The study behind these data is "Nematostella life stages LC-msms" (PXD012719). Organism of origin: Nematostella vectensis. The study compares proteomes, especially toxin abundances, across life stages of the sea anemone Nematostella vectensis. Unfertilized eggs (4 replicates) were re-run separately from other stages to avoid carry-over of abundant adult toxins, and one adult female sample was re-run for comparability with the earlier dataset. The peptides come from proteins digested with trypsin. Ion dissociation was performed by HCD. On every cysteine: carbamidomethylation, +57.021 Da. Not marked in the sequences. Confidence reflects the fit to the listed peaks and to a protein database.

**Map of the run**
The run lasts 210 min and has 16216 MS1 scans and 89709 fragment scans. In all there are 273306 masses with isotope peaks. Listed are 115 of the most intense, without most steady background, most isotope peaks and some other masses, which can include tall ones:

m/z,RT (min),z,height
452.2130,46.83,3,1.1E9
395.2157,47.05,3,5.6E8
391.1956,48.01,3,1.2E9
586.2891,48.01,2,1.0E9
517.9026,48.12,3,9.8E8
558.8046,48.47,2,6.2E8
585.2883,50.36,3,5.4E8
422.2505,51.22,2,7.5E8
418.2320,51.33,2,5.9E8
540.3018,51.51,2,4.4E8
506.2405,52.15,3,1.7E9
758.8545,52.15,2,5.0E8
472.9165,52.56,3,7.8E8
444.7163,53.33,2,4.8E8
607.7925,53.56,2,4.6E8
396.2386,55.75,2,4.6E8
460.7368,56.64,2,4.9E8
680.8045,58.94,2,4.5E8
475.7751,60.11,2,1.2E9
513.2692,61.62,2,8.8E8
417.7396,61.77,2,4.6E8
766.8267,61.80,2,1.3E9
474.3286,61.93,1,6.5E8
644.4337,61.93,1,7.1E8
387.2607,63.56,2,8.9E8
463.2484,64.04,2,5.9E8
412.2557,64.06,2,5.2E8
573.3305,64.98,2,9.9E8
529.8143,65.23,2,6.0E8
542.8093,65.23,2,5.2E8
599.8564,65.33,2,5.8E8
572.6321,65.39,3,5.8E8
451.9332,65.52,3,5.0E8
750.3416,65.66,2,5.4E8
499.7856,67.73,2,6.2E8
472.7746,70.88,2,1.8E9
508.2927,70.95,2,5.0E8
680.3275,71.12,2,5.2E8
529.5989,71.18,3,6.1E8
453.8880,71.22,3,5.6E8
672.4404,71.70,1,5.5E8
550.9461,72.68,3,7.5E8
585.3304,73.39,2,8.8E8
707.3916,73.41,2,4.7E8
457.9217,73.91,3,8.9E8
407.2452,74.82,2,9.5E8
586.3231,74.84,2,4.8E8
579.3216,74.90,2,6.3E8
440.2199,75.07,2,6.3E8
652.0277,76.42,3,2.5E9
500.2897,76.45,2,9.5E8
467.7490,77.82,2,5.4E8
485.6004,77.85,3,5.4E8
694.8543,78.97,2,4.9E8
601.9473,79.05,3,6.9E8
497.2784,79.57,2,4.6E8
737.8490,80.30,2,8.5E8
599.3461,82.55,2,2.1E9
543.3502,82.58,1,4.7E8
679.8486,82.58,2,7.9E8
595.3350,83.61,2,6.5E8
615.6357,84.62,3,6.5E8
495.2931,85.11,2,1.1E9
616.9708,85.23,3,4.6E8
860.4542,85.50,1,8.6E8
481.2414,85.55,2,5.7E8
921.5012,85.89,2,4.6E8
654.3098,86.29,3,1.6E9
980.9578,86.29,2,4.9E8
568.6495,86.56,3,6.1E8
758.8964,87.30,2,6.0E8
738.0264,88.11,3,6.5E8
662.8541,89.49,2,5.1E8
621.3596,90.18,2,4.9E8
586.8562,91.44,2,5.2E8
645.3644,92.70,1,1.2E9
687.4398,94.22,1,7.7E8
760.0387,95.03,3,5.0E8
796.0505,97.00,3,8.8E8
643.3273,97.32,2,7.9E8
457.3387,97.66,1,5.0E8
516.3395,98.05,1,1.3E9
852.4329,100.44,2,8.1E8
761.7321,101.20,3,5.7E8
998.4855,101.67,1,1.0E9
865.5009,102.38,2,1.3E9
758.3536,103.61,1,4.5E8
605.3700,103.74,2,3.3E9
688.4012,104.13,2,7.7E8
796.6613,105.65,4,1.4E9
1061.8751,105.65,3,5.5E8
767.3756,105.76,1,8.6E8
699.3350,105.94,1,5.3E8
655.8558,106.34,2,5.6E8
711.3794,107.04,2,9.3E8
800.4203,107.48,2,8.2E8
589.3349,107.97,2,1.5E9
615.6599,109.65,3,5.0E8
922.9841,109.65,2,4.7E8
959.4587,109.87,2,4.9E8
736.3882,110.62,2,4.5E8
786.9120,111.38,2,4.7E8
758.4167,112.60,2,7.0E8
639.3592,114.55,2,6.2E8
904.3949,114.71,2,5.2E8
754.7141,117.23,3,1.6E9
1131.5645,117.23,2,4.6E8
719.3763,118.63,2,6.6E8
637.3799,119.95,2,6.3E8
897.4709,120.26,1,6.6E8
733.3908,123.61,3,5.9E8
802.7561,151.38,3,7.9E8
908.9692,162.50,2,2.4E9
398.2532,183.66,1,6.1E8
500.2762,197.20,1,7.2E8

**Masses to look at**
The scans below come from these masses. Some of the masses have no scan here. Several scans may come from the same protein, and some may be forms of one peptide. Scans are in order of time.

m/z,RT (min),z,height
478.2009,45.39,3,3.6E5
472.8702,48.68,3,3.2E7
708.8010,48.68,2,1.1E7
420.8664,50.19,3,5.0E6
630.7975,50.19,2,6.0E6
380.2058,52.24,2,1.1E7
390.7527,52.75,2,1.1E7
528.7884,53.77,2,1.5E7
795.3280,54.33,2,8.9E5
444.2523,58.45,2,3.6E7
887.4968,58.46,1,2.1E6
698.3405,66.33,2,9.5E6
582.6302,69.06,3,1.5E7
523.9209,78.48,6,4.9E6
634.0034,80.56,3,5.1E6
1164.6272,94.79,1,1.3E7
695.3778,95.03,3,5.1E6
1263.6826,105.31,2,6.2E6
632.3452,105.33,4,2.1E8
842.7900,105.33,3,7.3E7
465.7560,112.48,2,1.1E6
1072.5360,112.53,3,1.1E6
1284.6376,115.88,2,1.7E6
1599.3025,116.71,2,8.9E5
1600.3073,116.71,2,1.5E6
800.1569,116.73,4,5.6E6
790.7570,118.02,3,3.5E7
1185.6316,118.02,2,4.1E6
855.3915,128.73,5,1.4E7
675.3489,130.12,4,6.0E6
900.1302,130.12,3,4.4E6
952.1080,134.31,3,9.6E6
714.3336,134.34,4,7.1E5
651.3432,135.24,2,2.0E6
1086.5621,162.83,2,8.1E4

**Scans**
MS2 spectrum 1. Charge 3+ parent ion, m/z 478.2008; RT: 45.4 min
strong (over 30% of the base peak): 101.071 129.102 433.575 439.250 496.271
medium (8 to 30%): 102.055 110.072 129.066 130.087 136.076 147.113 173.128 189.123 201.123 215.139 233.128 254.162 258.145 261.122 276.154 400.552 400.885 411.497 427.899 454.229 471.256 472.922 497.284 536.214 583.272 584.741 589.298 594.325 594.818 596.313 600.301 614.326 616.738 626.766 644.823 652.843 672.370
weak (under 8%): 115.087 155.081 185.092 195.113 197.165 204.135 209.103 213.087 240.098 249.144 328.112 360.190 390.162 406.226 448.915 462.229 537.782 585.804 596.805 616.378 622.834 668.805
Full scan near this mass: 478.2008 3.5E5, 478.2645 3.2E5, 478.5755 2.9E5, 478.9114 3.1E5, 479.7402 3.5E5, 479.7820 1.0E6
Potential peptides:
* LSPDDDHM[Oxidation]TEEK | 0.90
Peak labels: {"y1": 147.11, "y2": 276.15, "y10++": 616.74, "y10+++": 411.50, "b2": 201.12, "y1-H2O": 129.10, "y1-NH3": 130.09, "y2-H2O": 258.15, "y10-CH4SO++": 584.74, "a2": 173.13, "imm E": 102.06, "imm H": 110.07}

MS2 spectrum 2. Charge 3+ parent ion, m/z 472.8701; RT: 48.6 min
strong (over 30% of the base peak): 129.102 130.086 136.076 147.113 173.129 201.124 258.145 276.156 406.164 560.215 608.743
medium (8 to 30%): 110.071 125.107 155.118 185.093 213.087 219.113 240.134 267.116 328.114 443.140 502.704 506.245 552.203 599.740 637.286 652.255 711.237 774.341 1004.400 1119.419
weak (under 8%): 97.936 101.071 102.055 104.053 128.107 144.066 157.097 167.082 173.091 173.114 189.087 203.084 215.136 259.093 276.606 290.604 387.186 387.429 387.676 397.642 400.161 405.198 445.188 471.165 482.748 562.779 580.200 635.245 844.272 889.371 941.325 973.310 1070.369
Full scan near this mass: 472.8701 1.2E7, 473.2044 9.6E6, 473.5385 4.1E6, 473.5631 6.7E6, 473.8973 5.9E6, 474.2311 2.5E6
Against scan 1, the neutral mass is about 15.99 Da lighter. Recurring here: that scan's b2, y1 and y2. Moved by the same mass, divided by the ion's charge: that scan's y10++ to 608.74, y10+++ to 406.16.
Potential peptides:
* LSPDDDHMTEEK | 0.99
Peak labels: {"y1": 147.11, "y2": 276.16, "y3": 405.20, "y4": 506.25, "y5": 637.29, "y6": 774.34, "y6++": 387.68, "y7": 889.37, "y7++": 445.19, "y8": 1004.40, "y8++": 502.70, "y9": 1119.42, "y9++": 560.22, "y10++": 608.74, "y10+++": 406.16, "y11++": 652.26, "b2": 201.12, "y1-H2O": 129.10, "y1-NH3": 130.09, "y2-H2O": 258.15, "y3-H2O": 387.19, "y10-H2O++": 599.74, "a2": 173.13, "SP-CO internal": 157.10, "SP-H2O internal": 167.08, "SP internal": 185.09, "PD internal": 213.09, "EE internal": 259.09, "PDD internal": 328.11, "PDDD internal": 443.14, "PDDDH internal": 580.20, "PDDDHM internal": 711.24, "imm E": 102.06, "imm M": 104.05, "imm H": 110.07}

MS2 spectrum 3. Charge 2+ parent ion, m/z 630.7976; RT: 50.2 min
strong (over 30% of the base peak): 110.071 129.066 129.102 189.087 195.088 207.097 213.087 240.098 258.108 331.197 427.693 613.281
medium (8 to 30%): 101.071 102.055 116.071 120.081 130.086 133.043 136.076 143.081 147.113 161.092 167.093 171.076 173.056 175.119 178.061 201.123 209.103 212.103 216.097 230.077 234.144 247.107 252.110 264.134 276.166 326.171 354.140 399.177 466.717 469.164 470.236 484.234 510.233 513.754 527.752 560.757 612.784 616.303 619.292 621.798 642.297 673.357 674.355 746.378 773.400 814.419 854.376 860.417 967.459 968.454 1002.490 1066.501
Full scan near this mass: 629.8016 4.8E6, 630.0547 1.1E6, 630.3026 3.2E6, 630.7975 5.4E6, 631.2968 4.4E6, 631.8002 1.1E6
Potential peptides:
* GHGFKDPDISTS | 0.99
Peak labels: {"y2": 207.10, "y6": 619.29, "y10": 1066.50, "b2": 195.09, "b3": 252.11, "b4": 399.18, "b6": 642.30, "b8": 854.38, "b8++": 427.69, "b9": 967.46, "b9++": 484.23, "b10++": 527.75, "y2-H2O": 189.09, "a2": 167.09, "prec-H2O++": 621.80, "PDI internal": 326.17, "imm H": 110.07, "imm F": 120.08, "b9 M+1": 968.45}

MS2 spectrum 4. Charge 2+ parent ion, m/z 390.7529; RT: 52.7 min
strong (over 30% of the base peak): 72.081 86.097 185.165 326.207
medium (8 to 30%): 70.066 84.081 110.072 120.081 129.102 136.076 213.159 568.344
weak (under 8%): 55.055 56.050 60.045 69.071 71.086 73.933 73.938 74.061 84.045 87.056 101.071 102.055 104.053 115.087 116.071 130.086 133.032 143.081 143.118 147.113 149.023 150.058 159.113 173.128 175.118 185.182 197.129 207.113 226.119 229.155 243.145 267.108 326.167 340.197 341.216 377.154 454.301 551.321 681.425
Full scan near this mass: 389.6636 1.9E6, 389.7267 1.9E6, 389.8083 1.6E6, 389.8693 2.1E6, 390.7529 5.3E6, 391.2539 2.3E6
Potential peptides:
* VINKPPL | 0.95
Peak labels: {"y2": 229.16, "y3": 326.21, "y4": 454.30, "y5": 568.34, "y6": 681.43, "y6++": 341.22, "b2": 213.16, "y5-NH3": 551.32, "a2": 185.17, "NK internal": 243.15, "NKP internal": 340.20, "imm P": 70.07, "imm V": 72.08, "imm K-NH3": 84.08, "imm L/I": 86.10, "imm N": 87.06}

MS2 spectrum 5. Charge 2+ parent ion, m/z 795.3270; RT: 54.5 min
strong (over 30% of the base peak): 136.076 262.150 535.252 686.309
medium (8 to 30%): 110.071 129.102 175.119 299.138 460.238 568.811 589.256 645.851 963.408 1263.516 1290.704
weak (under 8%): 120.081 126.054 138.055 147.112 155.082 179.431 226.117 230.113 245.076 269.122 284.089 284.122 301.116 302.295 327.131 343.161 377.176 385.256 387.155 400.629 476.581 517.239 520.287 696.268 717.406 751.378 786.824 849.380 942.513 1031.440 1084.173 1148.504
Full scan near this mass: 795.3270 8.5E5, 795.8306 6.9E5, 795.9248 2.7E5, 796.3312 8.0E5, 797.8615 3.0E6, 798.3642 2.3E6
Potential peptides:
* YYDGQNYPPDDSR | 0.99
Peak labels: {"y1": 175.12, "y2": 262.15, "y3": 377.18, "y5": 589.26, "y6": 686.31, "y7": 849.38, "y8": 963.41, "y10": 1148.50, "y11": 1263.52, "b2": 327.13, "a2": 299.14, "prec-NH3++": 786.82, "DGQ internal": 301.12, "imm Y": 136.08}

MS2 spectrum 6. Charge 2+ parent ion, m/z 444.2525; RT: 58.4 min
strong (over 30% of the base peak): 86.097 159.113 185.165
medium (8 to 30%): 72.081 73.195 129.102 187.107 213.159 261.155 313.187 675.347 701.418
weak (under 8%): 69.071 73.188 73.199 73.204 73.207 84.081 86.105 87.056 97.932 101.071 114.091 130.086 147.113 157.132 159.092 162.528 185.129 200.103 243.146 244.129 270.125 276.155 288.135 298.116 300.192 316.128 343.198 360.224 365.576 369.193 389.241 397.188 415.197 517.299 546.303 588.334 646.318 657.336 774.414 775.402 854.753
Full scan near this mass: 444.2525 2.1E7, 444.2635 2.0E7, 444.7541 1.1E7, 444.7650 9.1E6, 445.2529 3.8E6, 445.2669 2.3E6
Potential peptides:
* IVEWVNK | 0.99
Peak labels: {"y1": 147.11, "y2": 261.16, "y3": 360.22, "y4": 546.30, "y5": 675.35, "y6": 774.41, "b2": 213.16, "y1-H2O": 129.10, "y1-NH3": 130.09, "y2-H2O": 243.15, "y2-NH3": 244.13, "y3-NH3": 343.20, "y5-H2O": 657.34, "a2": 185.17, "EW-CO internal": 288.14, "EW-H2O internal": 298.12, "EW internal": 316.13, "VEW-H2O internal": 397.19, "VEW internal": 415.20, "imm V": 72.08, "imm K-NH3": 84.08, "imm L/I": 86.10, "imm N": 87.06, "imm W": 159.09}

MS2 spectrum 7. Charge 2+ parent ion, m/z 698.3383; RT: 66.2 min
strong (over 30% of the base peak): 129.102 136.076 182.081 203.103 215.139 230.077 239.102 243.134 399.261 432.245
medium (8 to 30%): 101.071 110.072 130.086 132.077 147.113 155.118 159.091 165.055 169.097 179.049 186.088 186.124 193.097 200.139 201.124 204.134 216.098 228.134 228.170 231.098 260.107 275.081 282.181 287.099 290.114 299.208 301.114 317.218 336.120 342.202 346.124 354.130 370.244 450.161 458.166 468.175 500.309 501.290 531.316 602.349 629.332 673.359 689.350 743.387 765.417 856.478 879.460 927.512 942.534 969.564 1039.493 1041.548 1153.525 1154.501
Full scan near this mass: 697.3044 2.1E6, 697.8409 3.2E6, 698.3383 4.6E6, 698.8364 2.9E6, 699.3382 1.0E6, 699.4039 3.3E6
Potential peptides:
* IENCNYAVDLGK | 0.90
Peak labels: {"y1": 147.11, "y2": 204.13, "y3": 317.22, "y4": 432.25, "y5": 531.32, "y6": 602.35, "y7": 765.42, "y8": 879.46, "y9": 1039.49, "y10": 1153.53, "b2": 243.13, "y1-H2O": 129.10, "y1-NH3": 130.09, "y2-H2O": 186.12, "y3-H2O": 299.21, "a2": 215.14, "imm Y": 136.08}

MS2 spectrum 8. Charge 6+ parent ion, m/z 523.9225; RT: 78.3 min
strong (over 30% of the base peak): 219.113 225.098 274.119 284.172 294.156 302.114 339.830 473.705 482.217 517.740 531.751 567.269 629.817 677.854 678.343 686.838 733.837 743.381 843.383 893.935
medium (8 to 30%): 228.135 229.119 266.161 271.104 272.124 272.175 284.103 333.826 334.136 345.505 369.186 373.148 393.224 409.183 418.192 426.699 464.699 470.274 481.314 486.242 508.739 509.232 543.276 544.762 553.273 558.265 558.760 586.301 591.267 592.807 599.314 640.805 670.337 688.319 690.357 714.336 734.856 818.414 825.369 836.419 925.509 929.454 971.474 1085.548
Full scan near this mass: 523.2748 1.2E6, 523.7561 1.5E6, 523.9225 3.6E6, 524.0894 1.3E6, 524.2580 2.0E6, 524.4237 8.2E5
Potential peptides:
* HSHSKEEQVAFADWINSSLKEDESVHK isolated at M+1 | 0.99
Peak labels: {"y2": 284.17, "y4": 470.27, "y5": 599.31, "y6": 714.34, "y7": 843.38, "y8": 971.47, "y8++": 486.24, "y10++": 586.30, "y11++": 629.82, "y12++": 686.84, "y13++": 743.38, "y14++": 836.42, "y15++": 893.94, "y16++": 929.45, "b2": 225.10, "b7++": 418.19, "b8++": 482.22, "b9++": 531.75, "b10++": 567.27, "b11++": 640.81, "b13++": 733.84, "y2-H2O": 266.16, "y7-H2O": 825.37, "b6-H2O": 688.32, "b7-H2O++": 409.18, "b8-NH3++": 473.71, "b10-H2O++": 558.27, "b10-NH3++": 558.76, "AF internal": 219.11, "QV internal": 228.14, "DW-CO internal": 274.12, "DW internal": 302.11, "ADW internal": 373.15}

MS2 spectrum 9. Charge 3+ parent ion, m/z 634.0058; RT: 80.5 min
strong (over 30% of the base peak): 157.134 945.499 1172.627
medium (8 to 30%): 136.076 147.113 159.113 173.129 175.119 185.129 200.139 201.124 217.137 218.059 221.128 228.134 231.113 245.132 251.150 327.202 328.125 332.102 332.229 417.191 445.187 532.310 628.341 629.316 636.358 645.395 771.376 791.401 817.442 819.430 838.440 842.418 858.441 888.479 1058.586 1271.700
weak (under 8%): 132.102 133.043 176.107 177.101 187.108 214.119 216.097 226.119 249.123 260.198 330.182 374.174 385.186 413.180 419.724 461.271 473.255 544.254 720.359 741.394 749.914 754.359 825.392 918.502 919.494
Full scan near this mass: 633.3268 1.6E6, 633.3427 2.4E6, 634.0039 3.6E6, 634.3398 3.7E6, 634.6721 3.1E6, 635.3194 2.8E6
Potential peptides:
* AIGCNLVNIGAGDLAEGKK | 0.99
Peak labels: {"y1": 147.11, "y3": 332.23, "y4": 461.27, "y5": 532.31, "y6": 645.40, "y8": 817.44, "y9": 888.48, "y10": 945.50, "y10++": 473.26, "y11": 1058.59, "y12": 1172.63, "y13": 1271.70, "y13++": 636.36, "y15++": 749.91, "y17++": 858.44, "b2": 185.13, "b8": 842.42, "y15-NH3++": 741.39, "b8-NH3": 825.39, "a2": 157.13, "NL-CO internal": 200.14, "VN internal": 214.12, "GC internal": 218.06, "NL internal": 228.13, "NLV internal": 327.20, "GCN internal": 332.10, "IGCN internal": 445.19, "imm C(cam)": 133.04}

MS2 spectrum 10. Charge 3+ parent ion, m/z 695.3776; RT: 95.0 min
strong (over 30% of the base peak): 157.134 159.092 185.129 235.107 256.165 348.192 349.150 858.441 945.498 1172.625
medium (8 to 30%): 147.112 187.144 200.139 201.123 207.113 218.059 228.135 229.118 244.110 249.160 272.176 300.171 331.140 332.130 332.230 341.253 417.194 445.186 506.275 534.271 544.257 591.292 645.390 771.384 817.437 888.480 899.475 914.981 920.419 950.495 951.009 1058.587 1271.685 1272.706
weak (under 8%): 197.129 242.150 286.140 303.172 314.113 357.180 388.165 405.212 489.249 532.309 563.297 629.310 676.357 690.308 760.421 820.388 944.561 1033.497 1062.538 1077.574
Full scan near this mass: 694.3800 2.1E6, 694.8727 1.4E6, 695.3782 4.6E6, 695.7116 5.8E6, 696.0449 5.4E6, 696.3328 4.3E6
Relative to scan 9, this peptide measures about 184.12 Da heavier. The peaks in common include scan 9's y6, y8, y9, y10, y11, y12, y13 and y17++.
Potential peptides:
* ALAIGCNLVNIGAGDLAEGKK | 0.99
Peak labels: {"y1": 147.11, "y3": 332.23, "y5": 532.31, "y6": 645.39, "y7": 760.42, "y8": 817.44, "y9": 888.48, "y10": 945.50, "y11": 1058.59, "y12": 1172.63, "y13": 1271.69, "y17++": 858.44, "y18++": 914.98, "y19++": 950.50, "b2": 185.13, "b3": 256.17, "a2": 157.13, "NL-CO internal": 200.14, "DL-CO internal": 201.12, "GC internal": 218.06, "NL internal": 228.14, "DL internal": 229.12, "AIG internal": 242.15, "GDL internal": 286.14, "IGC internal": 331.14, "CNL internal": 388.17, "IGCN internal": 445.19}

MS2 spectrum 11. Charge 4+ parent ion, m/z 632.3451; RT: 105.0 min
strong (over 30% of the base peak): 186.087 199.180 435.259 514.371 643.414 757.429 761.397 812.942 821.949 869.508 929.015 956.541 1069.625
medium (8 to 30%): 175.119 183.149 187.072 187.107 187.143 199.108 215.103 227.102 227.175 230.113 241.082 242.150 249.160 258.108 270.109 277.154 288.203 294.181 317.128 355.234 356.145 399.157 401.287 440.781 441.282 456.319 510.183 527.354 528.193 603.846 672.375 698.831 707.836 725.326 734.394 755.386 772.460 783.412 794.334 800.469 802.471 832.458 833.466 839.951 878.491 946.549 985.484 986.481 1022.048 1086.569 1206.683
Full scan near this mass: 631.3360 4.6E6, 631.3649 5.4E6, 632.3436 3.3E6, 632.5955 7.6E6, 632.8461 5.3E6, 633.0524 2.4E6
Potential peptides:
* LLQEGETIEGLHHLSPEELLLR | 0.99
Peak labels: {"y1": 175.12, "y2": 288.20, "y3": 401.29, "y4": 514.37, "y5": 643.41, "y6": 772.46, "y7": 869.51, "y7++": 435.26, "y8": 956.54, "y9": 1069.63, "y10": 1206.68, "y10++": 603.85, "y11++": 672.38, "y13++": 757.43, "y14++": 821.95, "y15++": 878.49, "y16++": 929.02, "y18++": 1022.05, "y19++": 1086.57, "b2": 227.18, "b3": 355.23, "y14-H2O++": 812.94, "a2": 199.18, "EG internal": 187.07, "PE-CO internal": 199.11, "PE internal": 227.10, "QE-CO internal": 230.11, "LQ internal": 242.15, "QE internal": 258.11, "PEE internal": 356.15}

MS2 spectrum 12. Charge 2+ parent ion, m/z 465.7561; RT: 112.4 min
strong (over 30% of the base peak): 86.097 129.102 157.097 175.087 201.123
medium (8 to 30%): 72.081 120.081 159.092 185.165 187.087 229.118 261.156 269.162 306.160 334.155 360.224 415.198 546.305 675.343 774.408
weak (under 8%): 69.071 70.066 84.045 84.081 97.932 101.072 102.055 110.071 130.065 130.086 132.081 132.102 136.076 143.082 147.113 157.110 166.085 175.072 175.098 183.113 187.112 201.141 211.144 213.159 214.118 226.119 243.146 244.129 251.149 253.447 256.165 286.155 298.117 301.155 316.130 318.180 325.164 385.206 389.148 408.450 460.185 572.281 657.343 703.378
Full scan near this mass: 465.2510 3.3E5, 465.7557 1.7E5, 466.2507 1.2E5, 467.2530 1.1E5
Relative to scan 6, this peptide measures about 43.01 Da heavier. Recurring here: scan 6's y1, y2, y3, y4, y5 and y6. Shifted by that mass: scan 6's b2 to 256.17.
Potential peptides:
* [Carbamyl]-IVEWVNK | 0.90
Peak labels: {"y1": 147.11, "y2": 261.16, "y3": 360.22, "y4": 546.31, "y5": 675.34, "y6": 774.41, "b1": 157.10, "b2": 256.17, "b3": 385.21, "y1-NH3": 130.09, "y2-H2O": 243.15, "y2-NH3": 244.13, "y5-H2O": 657.34, "a1": 129.10, "VE-CO internal": 201.12, "VN internal": 214.12, "VE internal": 229.12, "WV internal": 286.16, "EW-H2O internal": 298.12, "EW internal": 316.13, "VEW internal": 415.20, "imm V": 72.08, "imm E-H2O": 84.05, "imm K-NH3": 84.08, "imm L/I": 86.10, "imm E": 102.06, "imm W": 159.09}

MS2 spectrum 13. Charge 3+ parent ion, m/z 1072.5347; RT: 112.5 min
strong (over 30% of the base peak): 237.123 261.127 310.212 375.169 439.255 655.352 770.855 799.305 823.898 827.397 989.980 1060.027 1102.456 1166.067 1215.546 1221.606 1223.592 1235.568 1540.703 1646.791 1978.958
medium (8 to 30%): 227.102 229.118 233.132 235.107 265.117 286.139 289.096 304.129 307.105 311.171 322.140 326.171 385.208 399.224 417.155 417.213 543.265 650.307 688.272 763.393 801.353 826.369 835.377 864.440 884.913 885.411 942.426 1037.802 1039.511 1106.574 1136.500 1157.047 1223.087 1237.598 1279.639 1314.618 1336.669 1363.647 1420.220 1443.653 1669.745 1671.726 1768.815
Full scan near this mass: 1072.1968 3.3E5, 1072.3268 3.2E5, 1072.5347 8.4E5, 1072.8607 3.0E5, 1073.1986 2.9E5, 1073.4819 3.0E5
Potential peptides:
* M[Oxidation]INPALINPDPLSDEDKLPNAQYAISMAR isolated at M+2 | 0.80
* M[Oxidation]INPALIN[Deamidated]PDPLSDEDKLPNAQYAISMAR isolated at M+1 | 0.05
Peak labels under the best match: {"y11": 1221.61, "y19++": 1060.03, "y21++": 1166.07, "y22++": 1223.09, "y23++": 1279.64, "y26++": 1420.22, "b2": 261.13, "b3": 375.17, "b5": 543.27, "b3-CH4SO": 311.17, "a2": 233.13, "y22++ M+1": 1223.59}

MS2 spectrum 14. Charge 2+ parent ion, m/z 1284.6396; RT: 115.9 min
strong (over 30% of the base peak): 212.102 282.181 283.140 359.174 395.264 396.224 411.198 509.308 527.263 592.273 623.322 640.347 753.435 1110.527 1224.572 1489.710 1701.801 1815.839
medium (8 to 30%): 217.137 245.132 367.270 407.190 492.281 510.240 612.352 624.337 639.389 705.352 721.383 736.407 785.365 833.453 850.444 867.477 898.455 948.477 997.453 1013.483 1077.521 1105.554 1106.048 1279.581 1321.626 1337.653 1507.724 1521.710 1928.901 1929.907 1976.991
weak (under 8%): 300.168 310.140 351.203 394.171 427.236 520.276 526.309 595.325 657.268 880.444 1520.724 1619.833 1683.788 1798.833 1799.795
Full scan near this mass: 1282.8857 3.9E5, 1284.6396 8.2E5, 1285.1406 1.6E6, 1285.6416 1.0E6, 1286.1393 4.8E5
Potential peptides:
* MINPALINPDPLSDEDKLPNAQY | 0.99
Peak labels: {"y2": 310.14, "y5": 592.27, "y6": 705.35, "y7": 833.45, "y8": 948.48, "y9": 1077.52, "y11": 1279.58, "y13": 1489.71, "y15": 1701.80, "y16": 1815.84, "y17": 1928.90, "y20++": 1105.55, "b2": 245.13, "b3": 359.17, "b5": 527.26, "b6": 640.35, "b7": 753.44, "b8": 867.48, "b18": 1976.99, "y15-H2O": 1683.79, "b5-NH3": 510.24, "b6-NH3": 623.32, "b7-NH3": 736.41, "b8-NH3": 850.44, "a2": 217.14, "a6": 612.35, "NP internal": 212.10, "PAL internal": 282.18, "NPA internal": 283.14, "PALI internal": 395.26, "INPA internal": 396.22, "PNAQ internal": 411.20, "PALIN internal": 509.31, "PLSDED internal": 657.27, "y20++ M+1": 1106.05, "y17 M+1": 1929.91}

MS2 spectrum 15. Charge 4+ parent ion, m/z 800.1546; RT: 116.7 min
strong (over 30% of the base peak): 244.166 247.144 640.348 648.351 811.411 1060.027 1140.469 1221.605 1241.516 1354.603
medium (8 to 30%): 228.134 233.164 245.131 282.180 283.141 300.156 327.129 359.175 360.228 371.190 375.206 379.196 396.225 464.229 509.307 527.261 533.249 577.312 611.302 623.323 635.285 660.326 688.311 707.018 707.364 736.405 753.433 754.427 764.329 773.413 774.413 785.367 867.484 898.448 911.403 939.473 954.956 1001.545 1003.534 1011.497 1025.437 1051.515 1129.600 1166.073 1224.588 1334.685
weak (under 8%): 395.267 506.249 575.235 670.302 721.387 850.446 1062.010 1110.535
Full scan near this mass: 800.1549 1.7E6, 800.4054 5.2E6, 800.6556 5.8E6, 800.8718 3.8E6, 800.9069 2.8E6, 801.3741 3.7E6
Relative to scan 14, the neutral mass is about 629.32 Da heavier. Recurring here: that scan's b2, b3, b5, b6, b7 and b8. Shifted by that mass: scan 14's y2 to 939.47 (y8 here), y5 to 1221.61 (y11 here), y6 to 1334.69 (y12 here).
Potential peptides:
* MINPALINPDPLSDEDKLPNAQYAISMAR | 0.99
Peak labels: {"y4": 464.23, "y5": 577.31, "y6": 648.35, "y7": 811.41, "y8": 939.47, "y11": 1221.61, "y11++": 611.30, "y12": 1334.69, "y17++": 954.96, "y18++": 1011.50, "y19++": 1060.03, "y19+++": 707.02, "y21++": 1166.07, "b2": 245.13, "b3": 359.18, "b5": 527.26, "b6": 640.35, "b7": 753.43, "b8": 867.48, "y19-NH3++": 1051.52, "b6-NH3": 623.32, "b7-NH3": 736.41, "b8-NH3": 850.45, "IN internal": 228.13, "PAL internal": 282.18, "NPA internal": 283.14, "NPD internal": 327.13, "PALI internal": 395.27, "INPA internal": 396.23, "PALIN internal": 509.31}

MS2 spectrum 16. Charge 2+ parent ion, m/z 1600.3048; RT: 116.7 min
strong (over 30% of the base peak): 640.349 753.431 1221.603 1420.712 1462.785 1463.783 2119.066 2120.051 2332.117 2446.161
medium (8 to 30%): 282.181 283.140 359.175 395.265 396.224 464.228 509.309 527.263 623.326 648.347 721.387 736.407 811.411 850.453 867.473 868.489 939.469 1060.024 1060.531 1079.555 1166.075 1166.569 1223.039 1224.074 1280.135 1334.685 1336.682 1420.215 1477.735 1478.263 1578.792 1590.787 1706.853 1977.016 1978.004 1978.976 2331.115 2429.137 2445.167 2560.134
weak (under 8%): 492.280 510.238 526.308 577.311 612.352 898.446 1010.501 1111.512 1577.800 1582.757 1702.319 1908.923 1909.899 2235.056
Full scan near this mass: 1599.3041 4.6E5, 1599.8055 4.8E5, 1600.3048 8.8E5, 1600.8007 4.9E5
Potential peptides:
* MINPALINPDPLSDEDKLPNAQYAISMAR isolated at M+2 | 0.99
Peak labels: {"y4": 464.23, "y5": 577.31, "y6": 648.35, "y7": 811.41, "y8": 939.47, "y9": 1010.50, "y11": 1221.60, "y12": 1334.69, "y13": 1462.79, "y14": 1577.80, "y15": 1706.85, "y17": 1908.92, "y19++": 1060.02, "y21": 2331.12, "y21++": 1166.08, "y22": 2445.17, "y26++": 1420.22, "b3": 359.18, "b5": 527.26, "b6": 640.35, "b7": 753.43, "b8": 867.47, "b10": 1079.56, "b5-NH3": 510.24, "b6-NH3": 623.33, "b7-NH3": 736.41, "b8-NH3": 850.45, "a6": 612.35, "prec-NH3++": 1590.79, "PAL internal": 282.18, "NPA internal": 283.14, "PALI internal": 395.27, "INPA internal": 396.22, "PALIN internal": 509.31, "y19++ M+1": 1060.53, "y21++ M+1": 1166.57, "y26++ M+1": 1420.71, "y13 M+1": 1463.78, "y14 M+1": 1578.79, "y21 M+1": 2332.12, "y22 M+1": 2446.16}

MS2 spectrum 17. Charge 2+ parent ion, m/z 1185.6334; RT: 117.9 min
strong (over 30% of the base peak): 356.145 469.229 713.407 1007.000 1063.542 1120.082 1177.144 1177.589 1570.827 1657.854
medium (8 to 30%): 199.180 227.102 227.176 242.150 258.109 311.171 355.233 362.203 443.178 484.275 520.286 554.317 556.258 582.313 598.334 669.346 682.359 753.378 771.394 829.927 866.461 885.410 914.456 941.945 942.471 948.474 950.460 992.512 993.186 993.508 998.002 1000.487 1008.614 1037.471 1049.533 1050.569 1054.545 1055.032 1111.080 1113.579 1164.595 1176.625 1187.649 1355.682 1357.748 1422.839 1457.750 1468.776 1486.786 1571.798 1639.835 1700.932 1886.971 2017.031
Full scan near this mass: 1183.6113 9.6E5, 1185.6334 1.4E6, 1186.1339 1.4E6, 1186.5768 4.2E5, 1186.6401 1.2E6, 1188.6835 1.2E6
Against scan 11, the neutral mass is about 156.10 Da lighter. Recurring here: that scan's b2 and b3. Moved by the same mass: scan 11's y7 to 713.41 (y6 here), y10 to 1050.57 (y9 here).
Potential peptides:
* LLQEGETIEGLHHLSPEELLL | 0.99
Peak labels: {"y6": 713.41, "y9": 1050.57, "y10": 1187.65, "y12": 1357.75, "y13": 1486.79, "y15": 1700.93, "y17": 1886.97, "b2": 227.18, "b3": 355.23, "b4": 484.28, "b7": 771.39, "b13": 1457.75, "b14": 1570.83, "b15": 1657.85, "b17++": 942.47, "b18++": 1007.00, "b19++": 1063.54, "b20++": 1120.08, "y5-H2O": 598.33, "y13-H2O": 1468.78, "b7-H2O": 753.38, "b8-H2O": 866.46, "b15-H2O": 1639.84, "b18-H2O++": 998.00, "b19-H2O++": 1054.55, "b19-NH3++": 1055.03, "b20-H2O++": 1111.08, "a2": 199.18, "prec-H2O++": 1176.63, "PE internal": 227.10, "LQ internal": 242.15, "QE internal": 258.11, "PEE internal": 356.15, "SPEE internal": 443.18, "PEEL internal": 469.23, "PEELL internal": 582.31}

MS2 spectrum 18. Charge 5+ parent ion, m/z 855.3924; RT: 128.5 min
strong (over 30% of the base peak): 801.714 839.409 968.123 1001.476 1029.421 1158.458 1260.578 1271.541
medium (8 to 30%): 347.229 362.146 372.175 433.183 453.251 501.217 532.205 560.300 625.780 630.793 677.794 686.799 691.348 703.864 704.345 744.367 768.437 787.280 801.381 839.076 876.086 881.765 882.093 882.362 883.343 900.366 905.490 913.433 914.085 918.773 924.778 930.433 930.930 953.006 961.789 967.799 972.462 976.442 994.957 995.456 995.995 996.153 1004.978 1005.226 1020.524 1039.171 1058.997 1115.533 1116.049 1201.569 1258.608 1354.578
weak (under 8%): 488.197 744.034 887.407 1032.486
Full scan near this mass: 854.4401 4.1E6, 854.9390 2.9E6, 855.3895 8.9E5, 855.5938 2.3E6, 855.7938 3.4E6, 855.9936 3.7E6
Potential peptides:
* [Acetyl]-SELEEHDFELTEEQLGDLKESFDEFDVDHNGHITVK | 0.99
Peak labels: {"y3": 347.23, "y7": 768.44, "y8": 905.49, "y8++": 453.25, "y9": 1020.52, "y10++": 560.30, "y12++": 691.35, "y16++": 930.43, "y17++": 994.96, "y18++": 1059.00, "y19++": 1115.53, "y19+++": 744.03, "y21++": 1201.57, "y21+++": 801.38, "y22+++": 839.08, "y23+++": 881.77, "y24+++": 924.78, "y25+++": 967.80, "y26+++": 1001.48, "y27+++": 1039.17, "b3": 372.18, "b4": 501.22, "b7": 882.36, "b8": 1029.42, "b9": 1158.46, "b10": 1271.54, "b11++": 686.80, "b11-H2O": 1354.58, "b11-H2O++": 677.79, "TEEQ internal": 488.20, "y19+++ M+1": 744.37, "y21+++ M+1": 801.71, "y22+++ M+1": 839.41, "y23+++ M+1": 882.09, "y16++ M+1": 930.93, "y17++ M+1": 995.46}

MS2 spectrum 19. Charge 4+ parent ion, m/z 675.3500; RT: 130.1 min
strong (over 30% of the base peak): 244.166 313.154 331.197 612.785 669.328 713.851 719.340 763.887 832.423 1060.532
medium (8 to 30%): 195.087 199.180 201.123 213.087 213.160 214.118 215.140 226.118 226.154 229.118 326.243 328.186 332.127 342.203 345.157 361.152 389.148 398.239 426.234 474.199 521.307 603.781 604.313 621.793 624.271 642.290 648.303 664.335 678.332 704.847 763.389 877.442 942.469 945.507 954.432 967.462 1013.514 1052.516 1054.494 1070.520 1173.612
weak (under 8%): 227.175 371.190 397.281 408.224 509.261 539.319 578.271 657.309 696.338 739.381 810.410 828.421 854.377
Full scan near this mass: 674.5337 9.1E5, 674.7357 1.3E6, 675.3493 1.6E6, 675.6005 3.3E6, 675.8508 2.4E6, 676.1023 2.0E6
Relative to scan 3, the neutral mass is about 1437.79 Da heavier. Shared peaks include scan 3's b2, b8 and b9.
Potential peptides:
* GHGFKDPDISTSLAVLDLIDCISPK | 0.99
Peak labels: {"y2": 244.17, "y3": 331.20, "y5": 604.31, "y6": 719.34, "y7": 832.42, "y8": 945.51, "y9": 1060.53, "y10": 1173.61, "b2": 195.09, "b8": 854.38, "b9": 967.46, "b10": 1054.49, "b11++": 578.27, "b12++": 621.79, "b13++": 678.33, "b14++": 713.85, "b15++": 763.39, "b15+++": 509.26, "b17++": 877.44, "y2-H2O": 226.15, "b12-H2O++": 612.79, "b13-H2O++": 669.33, "b14-H2O++": 704.85, "LI-CO internal": 199.18, "IS internal": 201.12, "DP internal": 213.09, "VL internal": 213.16, "LI internal": 227.18, "DI internal": 229.12, "VLD internal": 328.19, "LDL internal": 342.20, "CIS internal": 361.15, "IDC internal": 389.15, "LAVL internal": 397.28, "b15++ M+1": 763.89}

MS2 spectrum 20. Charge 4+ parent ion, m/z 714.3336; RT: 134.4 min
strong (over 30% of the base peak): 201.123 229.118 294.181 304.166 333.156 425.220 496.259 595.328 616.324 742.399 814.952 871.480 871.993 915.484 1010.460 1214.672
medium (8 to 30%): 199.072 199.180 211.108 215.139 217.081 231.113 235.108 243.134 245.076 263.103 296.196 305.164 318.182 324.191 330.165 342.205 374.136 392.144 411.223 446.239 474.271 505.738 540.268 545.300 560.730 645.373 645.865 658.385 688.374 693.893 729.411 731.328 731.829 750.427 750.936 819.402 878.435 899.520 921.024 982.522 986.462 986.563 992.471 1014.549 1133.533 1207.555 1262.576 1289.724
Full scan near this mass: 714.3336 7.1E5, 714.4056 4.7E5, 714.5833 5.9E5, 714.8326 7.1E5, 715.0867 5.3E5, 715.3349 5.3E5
Potential peptides:
* EVISEYDKDQNGTIEFDEFVAMFK | 0.90
Peak labels: {"y2": 294.18, "y3": 425.22, "y4": 496.26, "y5": 595.33, "y6": 742.40, "y8": 986.46, "y9": 1133.53, "y10": 1262.58, "b2": 229.12, "b3": 342.21, "b10": 1207.56, "b2-H2O": 211.11, "b3-H2O": 324.19, "b4-H2O": 411.22, "b5-H2O": 540.27, "b13-H2O++": 731.33, "a2": 201.12, "FVA internal": 318.18, "ISE internal": 330.17, "EFD-H2O internal": 374.14, "EFD internal": 392.14, "b13-H2O++ M+1": 731.83}

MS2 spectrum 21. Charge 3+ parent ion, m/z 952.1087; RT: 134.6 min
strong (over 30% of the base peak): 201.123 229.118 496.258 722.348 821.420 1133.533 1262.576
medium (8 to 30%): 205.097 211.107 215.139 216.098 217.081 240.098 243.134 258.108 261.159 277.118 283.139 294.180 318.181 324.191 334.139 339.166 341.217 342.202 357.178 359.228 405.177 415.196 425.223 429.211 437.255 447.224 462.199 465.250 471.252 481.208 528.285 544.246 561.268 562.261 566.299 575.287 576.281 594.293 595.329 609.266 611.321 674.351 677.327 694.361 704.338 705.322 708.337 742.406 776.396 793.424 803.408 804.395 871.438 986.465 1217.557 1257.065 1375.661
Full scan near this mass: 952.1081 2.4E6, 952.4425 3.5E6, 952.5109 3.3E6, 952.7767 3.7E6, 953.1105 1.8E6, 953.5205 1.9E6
Same neutral mass as scan 20, in a different charge state and at about the same time. Recurring here: scan 20's b3, y2, y3, y4, y5, y8, y9 and y10.
Potential peptides:
* EVISEYDKDQNGTIEFDEFVAMFK | 0.99
Peak labels: {"y2": 294.18, "y3": 425.22, "y4": 496.26, "y5": 595.33, "y7": 871.44, "y8": 986.47, "y9": 1133.53, "y10": 1262.58, "y11": 1375.66, "y21++": 1257.07, "b2": 229.12, "b3": 342.20, "b2-H2O": 211.11, "b3-H2O": 324.19, "a2": 201.12, "FVA internal": 318.18, "EFVA internal": 447.22}

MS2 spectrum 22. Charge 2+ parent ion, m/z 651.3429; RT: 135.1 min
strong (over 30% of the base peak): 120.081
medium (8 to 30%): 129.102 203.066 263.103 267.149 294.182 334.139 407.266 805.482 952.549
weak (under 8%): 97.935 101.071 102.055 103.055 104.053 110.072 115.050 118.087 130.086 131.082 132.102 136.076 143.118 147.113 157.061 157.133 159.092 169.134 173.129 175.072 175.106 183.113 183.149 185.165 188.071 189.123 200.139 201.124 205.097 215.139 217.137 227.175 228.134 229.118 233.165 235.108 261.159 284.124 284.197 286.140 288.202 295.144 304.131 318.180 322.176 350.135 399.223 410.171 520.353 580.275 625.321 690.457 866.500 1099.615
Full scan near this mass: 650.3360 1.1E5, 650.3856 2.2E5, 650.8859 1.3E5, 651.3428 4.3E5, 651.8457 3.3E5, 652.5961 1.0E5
Potential peptides:
* SDFFDGIILFK | 0.99
Peak labels: {"y1": 147.11, "y2": 294.18, "y3": 407.27, "y4": 520.35, "y6": 690.46, "y7": 805.48, "y8": 952.55, "y9": 1099.62, "b2": 203.07, "b3": 350.14, "y1-H2O": 129.10, "y1-NH3": 130.09, "a2": 175.07, "II internal": 227.18, "LF-CO internal": 233.17, "DF-CO internal": 235.11, "LF internal": 261.16, "DF internal": 263.10, "FF-CO internal": 267.15, "GII internal": 284.20, "DGI internal": 286.14, "FF internal": 295.14, "DGII internal": 399.22, "DFF internal": 410.17, "imm F": 120.08}

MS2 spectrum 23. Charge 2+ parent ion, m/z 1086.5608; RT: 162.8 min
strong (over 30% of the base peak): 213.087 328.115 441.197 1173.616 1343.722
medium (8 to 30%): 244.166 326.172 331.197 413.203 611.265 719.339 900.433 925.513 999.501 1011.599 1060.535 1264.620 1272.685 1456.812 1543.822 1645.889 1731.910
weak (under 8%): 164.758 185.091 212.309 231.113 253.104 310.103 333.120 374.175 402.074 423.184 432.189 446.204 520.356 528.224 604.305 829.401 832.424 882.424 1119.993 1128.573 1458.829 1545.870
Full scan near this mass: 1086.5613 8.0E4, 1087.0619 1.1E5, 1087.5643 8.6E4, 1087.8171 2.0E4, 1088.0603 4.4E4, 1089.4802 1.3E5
Relative to scan 19, this peptide measures about 526.26 Da lighter. Shared peaks include that scan's y2, y3, y5, y6, y7, y9 and y10. Shifted by that mass: scan 19's b8 to 328.12 (b3 here), b9 to 441.20 (b4 here), b10 to 528.22 (b5 here).
Potential peptides:
* DPDISTSLAVLDLIDCISPK | 0.99
Peak labels: {"y2": 244.17, "y3": 331.20, "y5": 604.31, "y6": 719.34, "y7": 832.42, "y9": 1060.54, "y10": 1173.62, "y11": 1272.69, "y12": 1343.72, "y13": 1456.81, "y14": 1543.82, "y16": 1731.91, "b2": 213.09, "b3": 328.12, "b4": 441.20, "b5": 528.22, "b8": 829.40, "b9": 900.43, "b10": 999.50, "b3-H2O": 310.10, "b4-H2O": 423.18, "b6-H2O": 611.27, "b9-H2O": 882.42, "a2": 185.09, "a4": 413.20, "PDI internal": 326.17}

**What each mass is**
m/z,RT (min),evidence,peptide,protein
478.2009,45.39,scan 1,LSPDDDHM[Oxidation]TEEK,Uncharacterized protein (A7S7E1)
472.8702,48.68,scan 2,LSPDDDHMTEEK,Uncharacterized protein (A7S7E1)
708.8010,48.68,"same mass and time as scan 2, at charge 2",LSPDDDHMTEEK,Uncharacterized protein (A7S7E1)
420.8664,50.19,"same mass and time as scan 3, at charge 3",GHGFKDPDISTS,Uncharacterized protein (A7S7E1)
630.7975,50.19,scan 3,GHGFKDPDISTS,Uncharacterized protein (A7S7E1)
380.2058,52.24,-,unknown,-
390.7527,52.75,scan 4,VINKPPL,Uncharacterized protein (A7S7E1)
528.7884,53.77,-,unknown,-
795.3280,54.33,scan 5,YYDGQNYPPDDSR,Uncharacterized protein (A7S7E1)
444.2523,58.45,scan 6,IVEWVNK,Uncharacterized protein (A7S7E1)
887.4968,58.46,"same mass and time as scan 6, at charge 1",IVEWVNK,Uncharacterized protein (A7S7E1)
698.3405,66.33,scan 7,IENCNYAVDLGK,Uncharacterized protein (A7S7E1)
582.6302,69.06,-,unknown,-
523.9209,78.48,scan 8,HSHSKEEQVAFADWINSSLKEDESVHK isolated at M+1,Uncharacterized protein (A7S7E1)
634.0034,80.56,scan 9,AIGCNLVNIGAGDLAEGKK,Uncharacterized protein (A7S7E1)
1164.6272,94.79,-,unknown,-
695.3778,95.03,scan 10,ALAIGCNLVNIGAGDLAEGKK,Uncharacterized protein (A7S7E1)
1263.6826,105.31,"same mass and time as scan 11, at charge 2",LLQEGETIEGLHHLSPEELLLR,Uncharacterized protein (A7S7E1)
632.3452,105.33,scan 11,LLQEGETIEGLHHLSPEELLLR,Uncharacterized protein (A7S7E1)
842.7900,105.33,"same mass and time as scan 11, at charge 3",LLQEGETIEGLHHLSPEELLLR,Uncharacterized protein (A7S7E1)
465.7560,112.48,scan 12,[Carbamyl]-IVEWVNK,Uncharacterized protein (A7S7E1)
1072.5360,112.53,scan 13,M[Oxidation]INPALINPDPLSDEDKLPNAQYAISMAR isolated at M+2 (uncertain),Uncharacterized protein (A7S7E1)
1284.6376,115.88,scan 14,MINPALINPDPLSDEDKLPNAQY,Uncharacterized protein (A7S7E1)
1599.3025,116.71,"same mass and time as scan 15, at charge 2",MINPALINPDPLSDEDKLPNAQYAISMAR,Uncharacterized protein (A7S7E1)
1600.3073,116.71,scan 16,MINPALINPDPLSDEDKLPNAQYAISMAR isolated at M+2,Uncharacterized protein (A7S7E1)
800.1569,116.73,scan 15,MINPALINPDPLSDEDKLPNAQYAISMAR,Uncharacterized protein (A7S7E1)
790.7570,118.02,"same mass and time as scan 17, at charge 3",LLQEGETIEGLHHLSPEELLL,Uncharacterized protein (A7S7E1)
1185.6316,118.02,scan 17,LLQEGETIEGLHHLSPEELLL,Uncharacterized protein (A7S7E1)
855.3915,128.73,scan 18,[Acetyl]-SELEEHDFELTEEQLGDLKESFDEFDVDHNGHITVK,Uncharacterized protein (A7S7E1)
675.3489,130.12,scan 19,GHGFKDPDISTSLAVLDLIDCISPK,Uncharacterized protein (A7S7E1)
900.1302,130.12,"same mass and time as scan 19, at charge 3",GHGFKDPDISTSLAVLDLIDCISPK,Uncharacterized protein (A7S7E1)
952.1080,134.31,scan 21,EVISEYDKDQNGTIEFDEFVAMFK,Uncharacterized protein (A7S7E1)
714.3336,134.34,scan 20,EVISEYDKDQNGTIEFDEFVAMFK,Uncharacterized protein (A7S7E1)
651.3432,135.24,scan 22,SDFFDGIILFK,Uncharacterized protein (A7S7E1)
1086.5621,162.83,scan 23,DPDISTSLAVLDLIDCISPK,Uncharacterized protein (A7S7E1)

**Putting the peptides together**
- Scans 1, 2, 3, 4, 5, 6, 7, 8, 9, 10, 11, 12, 13, 14, 15, 16, 17, 18, 19, 20, 21, 22 and 23: 18 peptides of Uncharacterized protein (NEMVEDRAFT_v1g167354, A7S7E1). These scans cover residues 2-37, 57-80, 117-143, 182-188, 204-224, 254-275, 284-296, 431-441, 475-486, 527-545 and 559-612 of its 656 residues.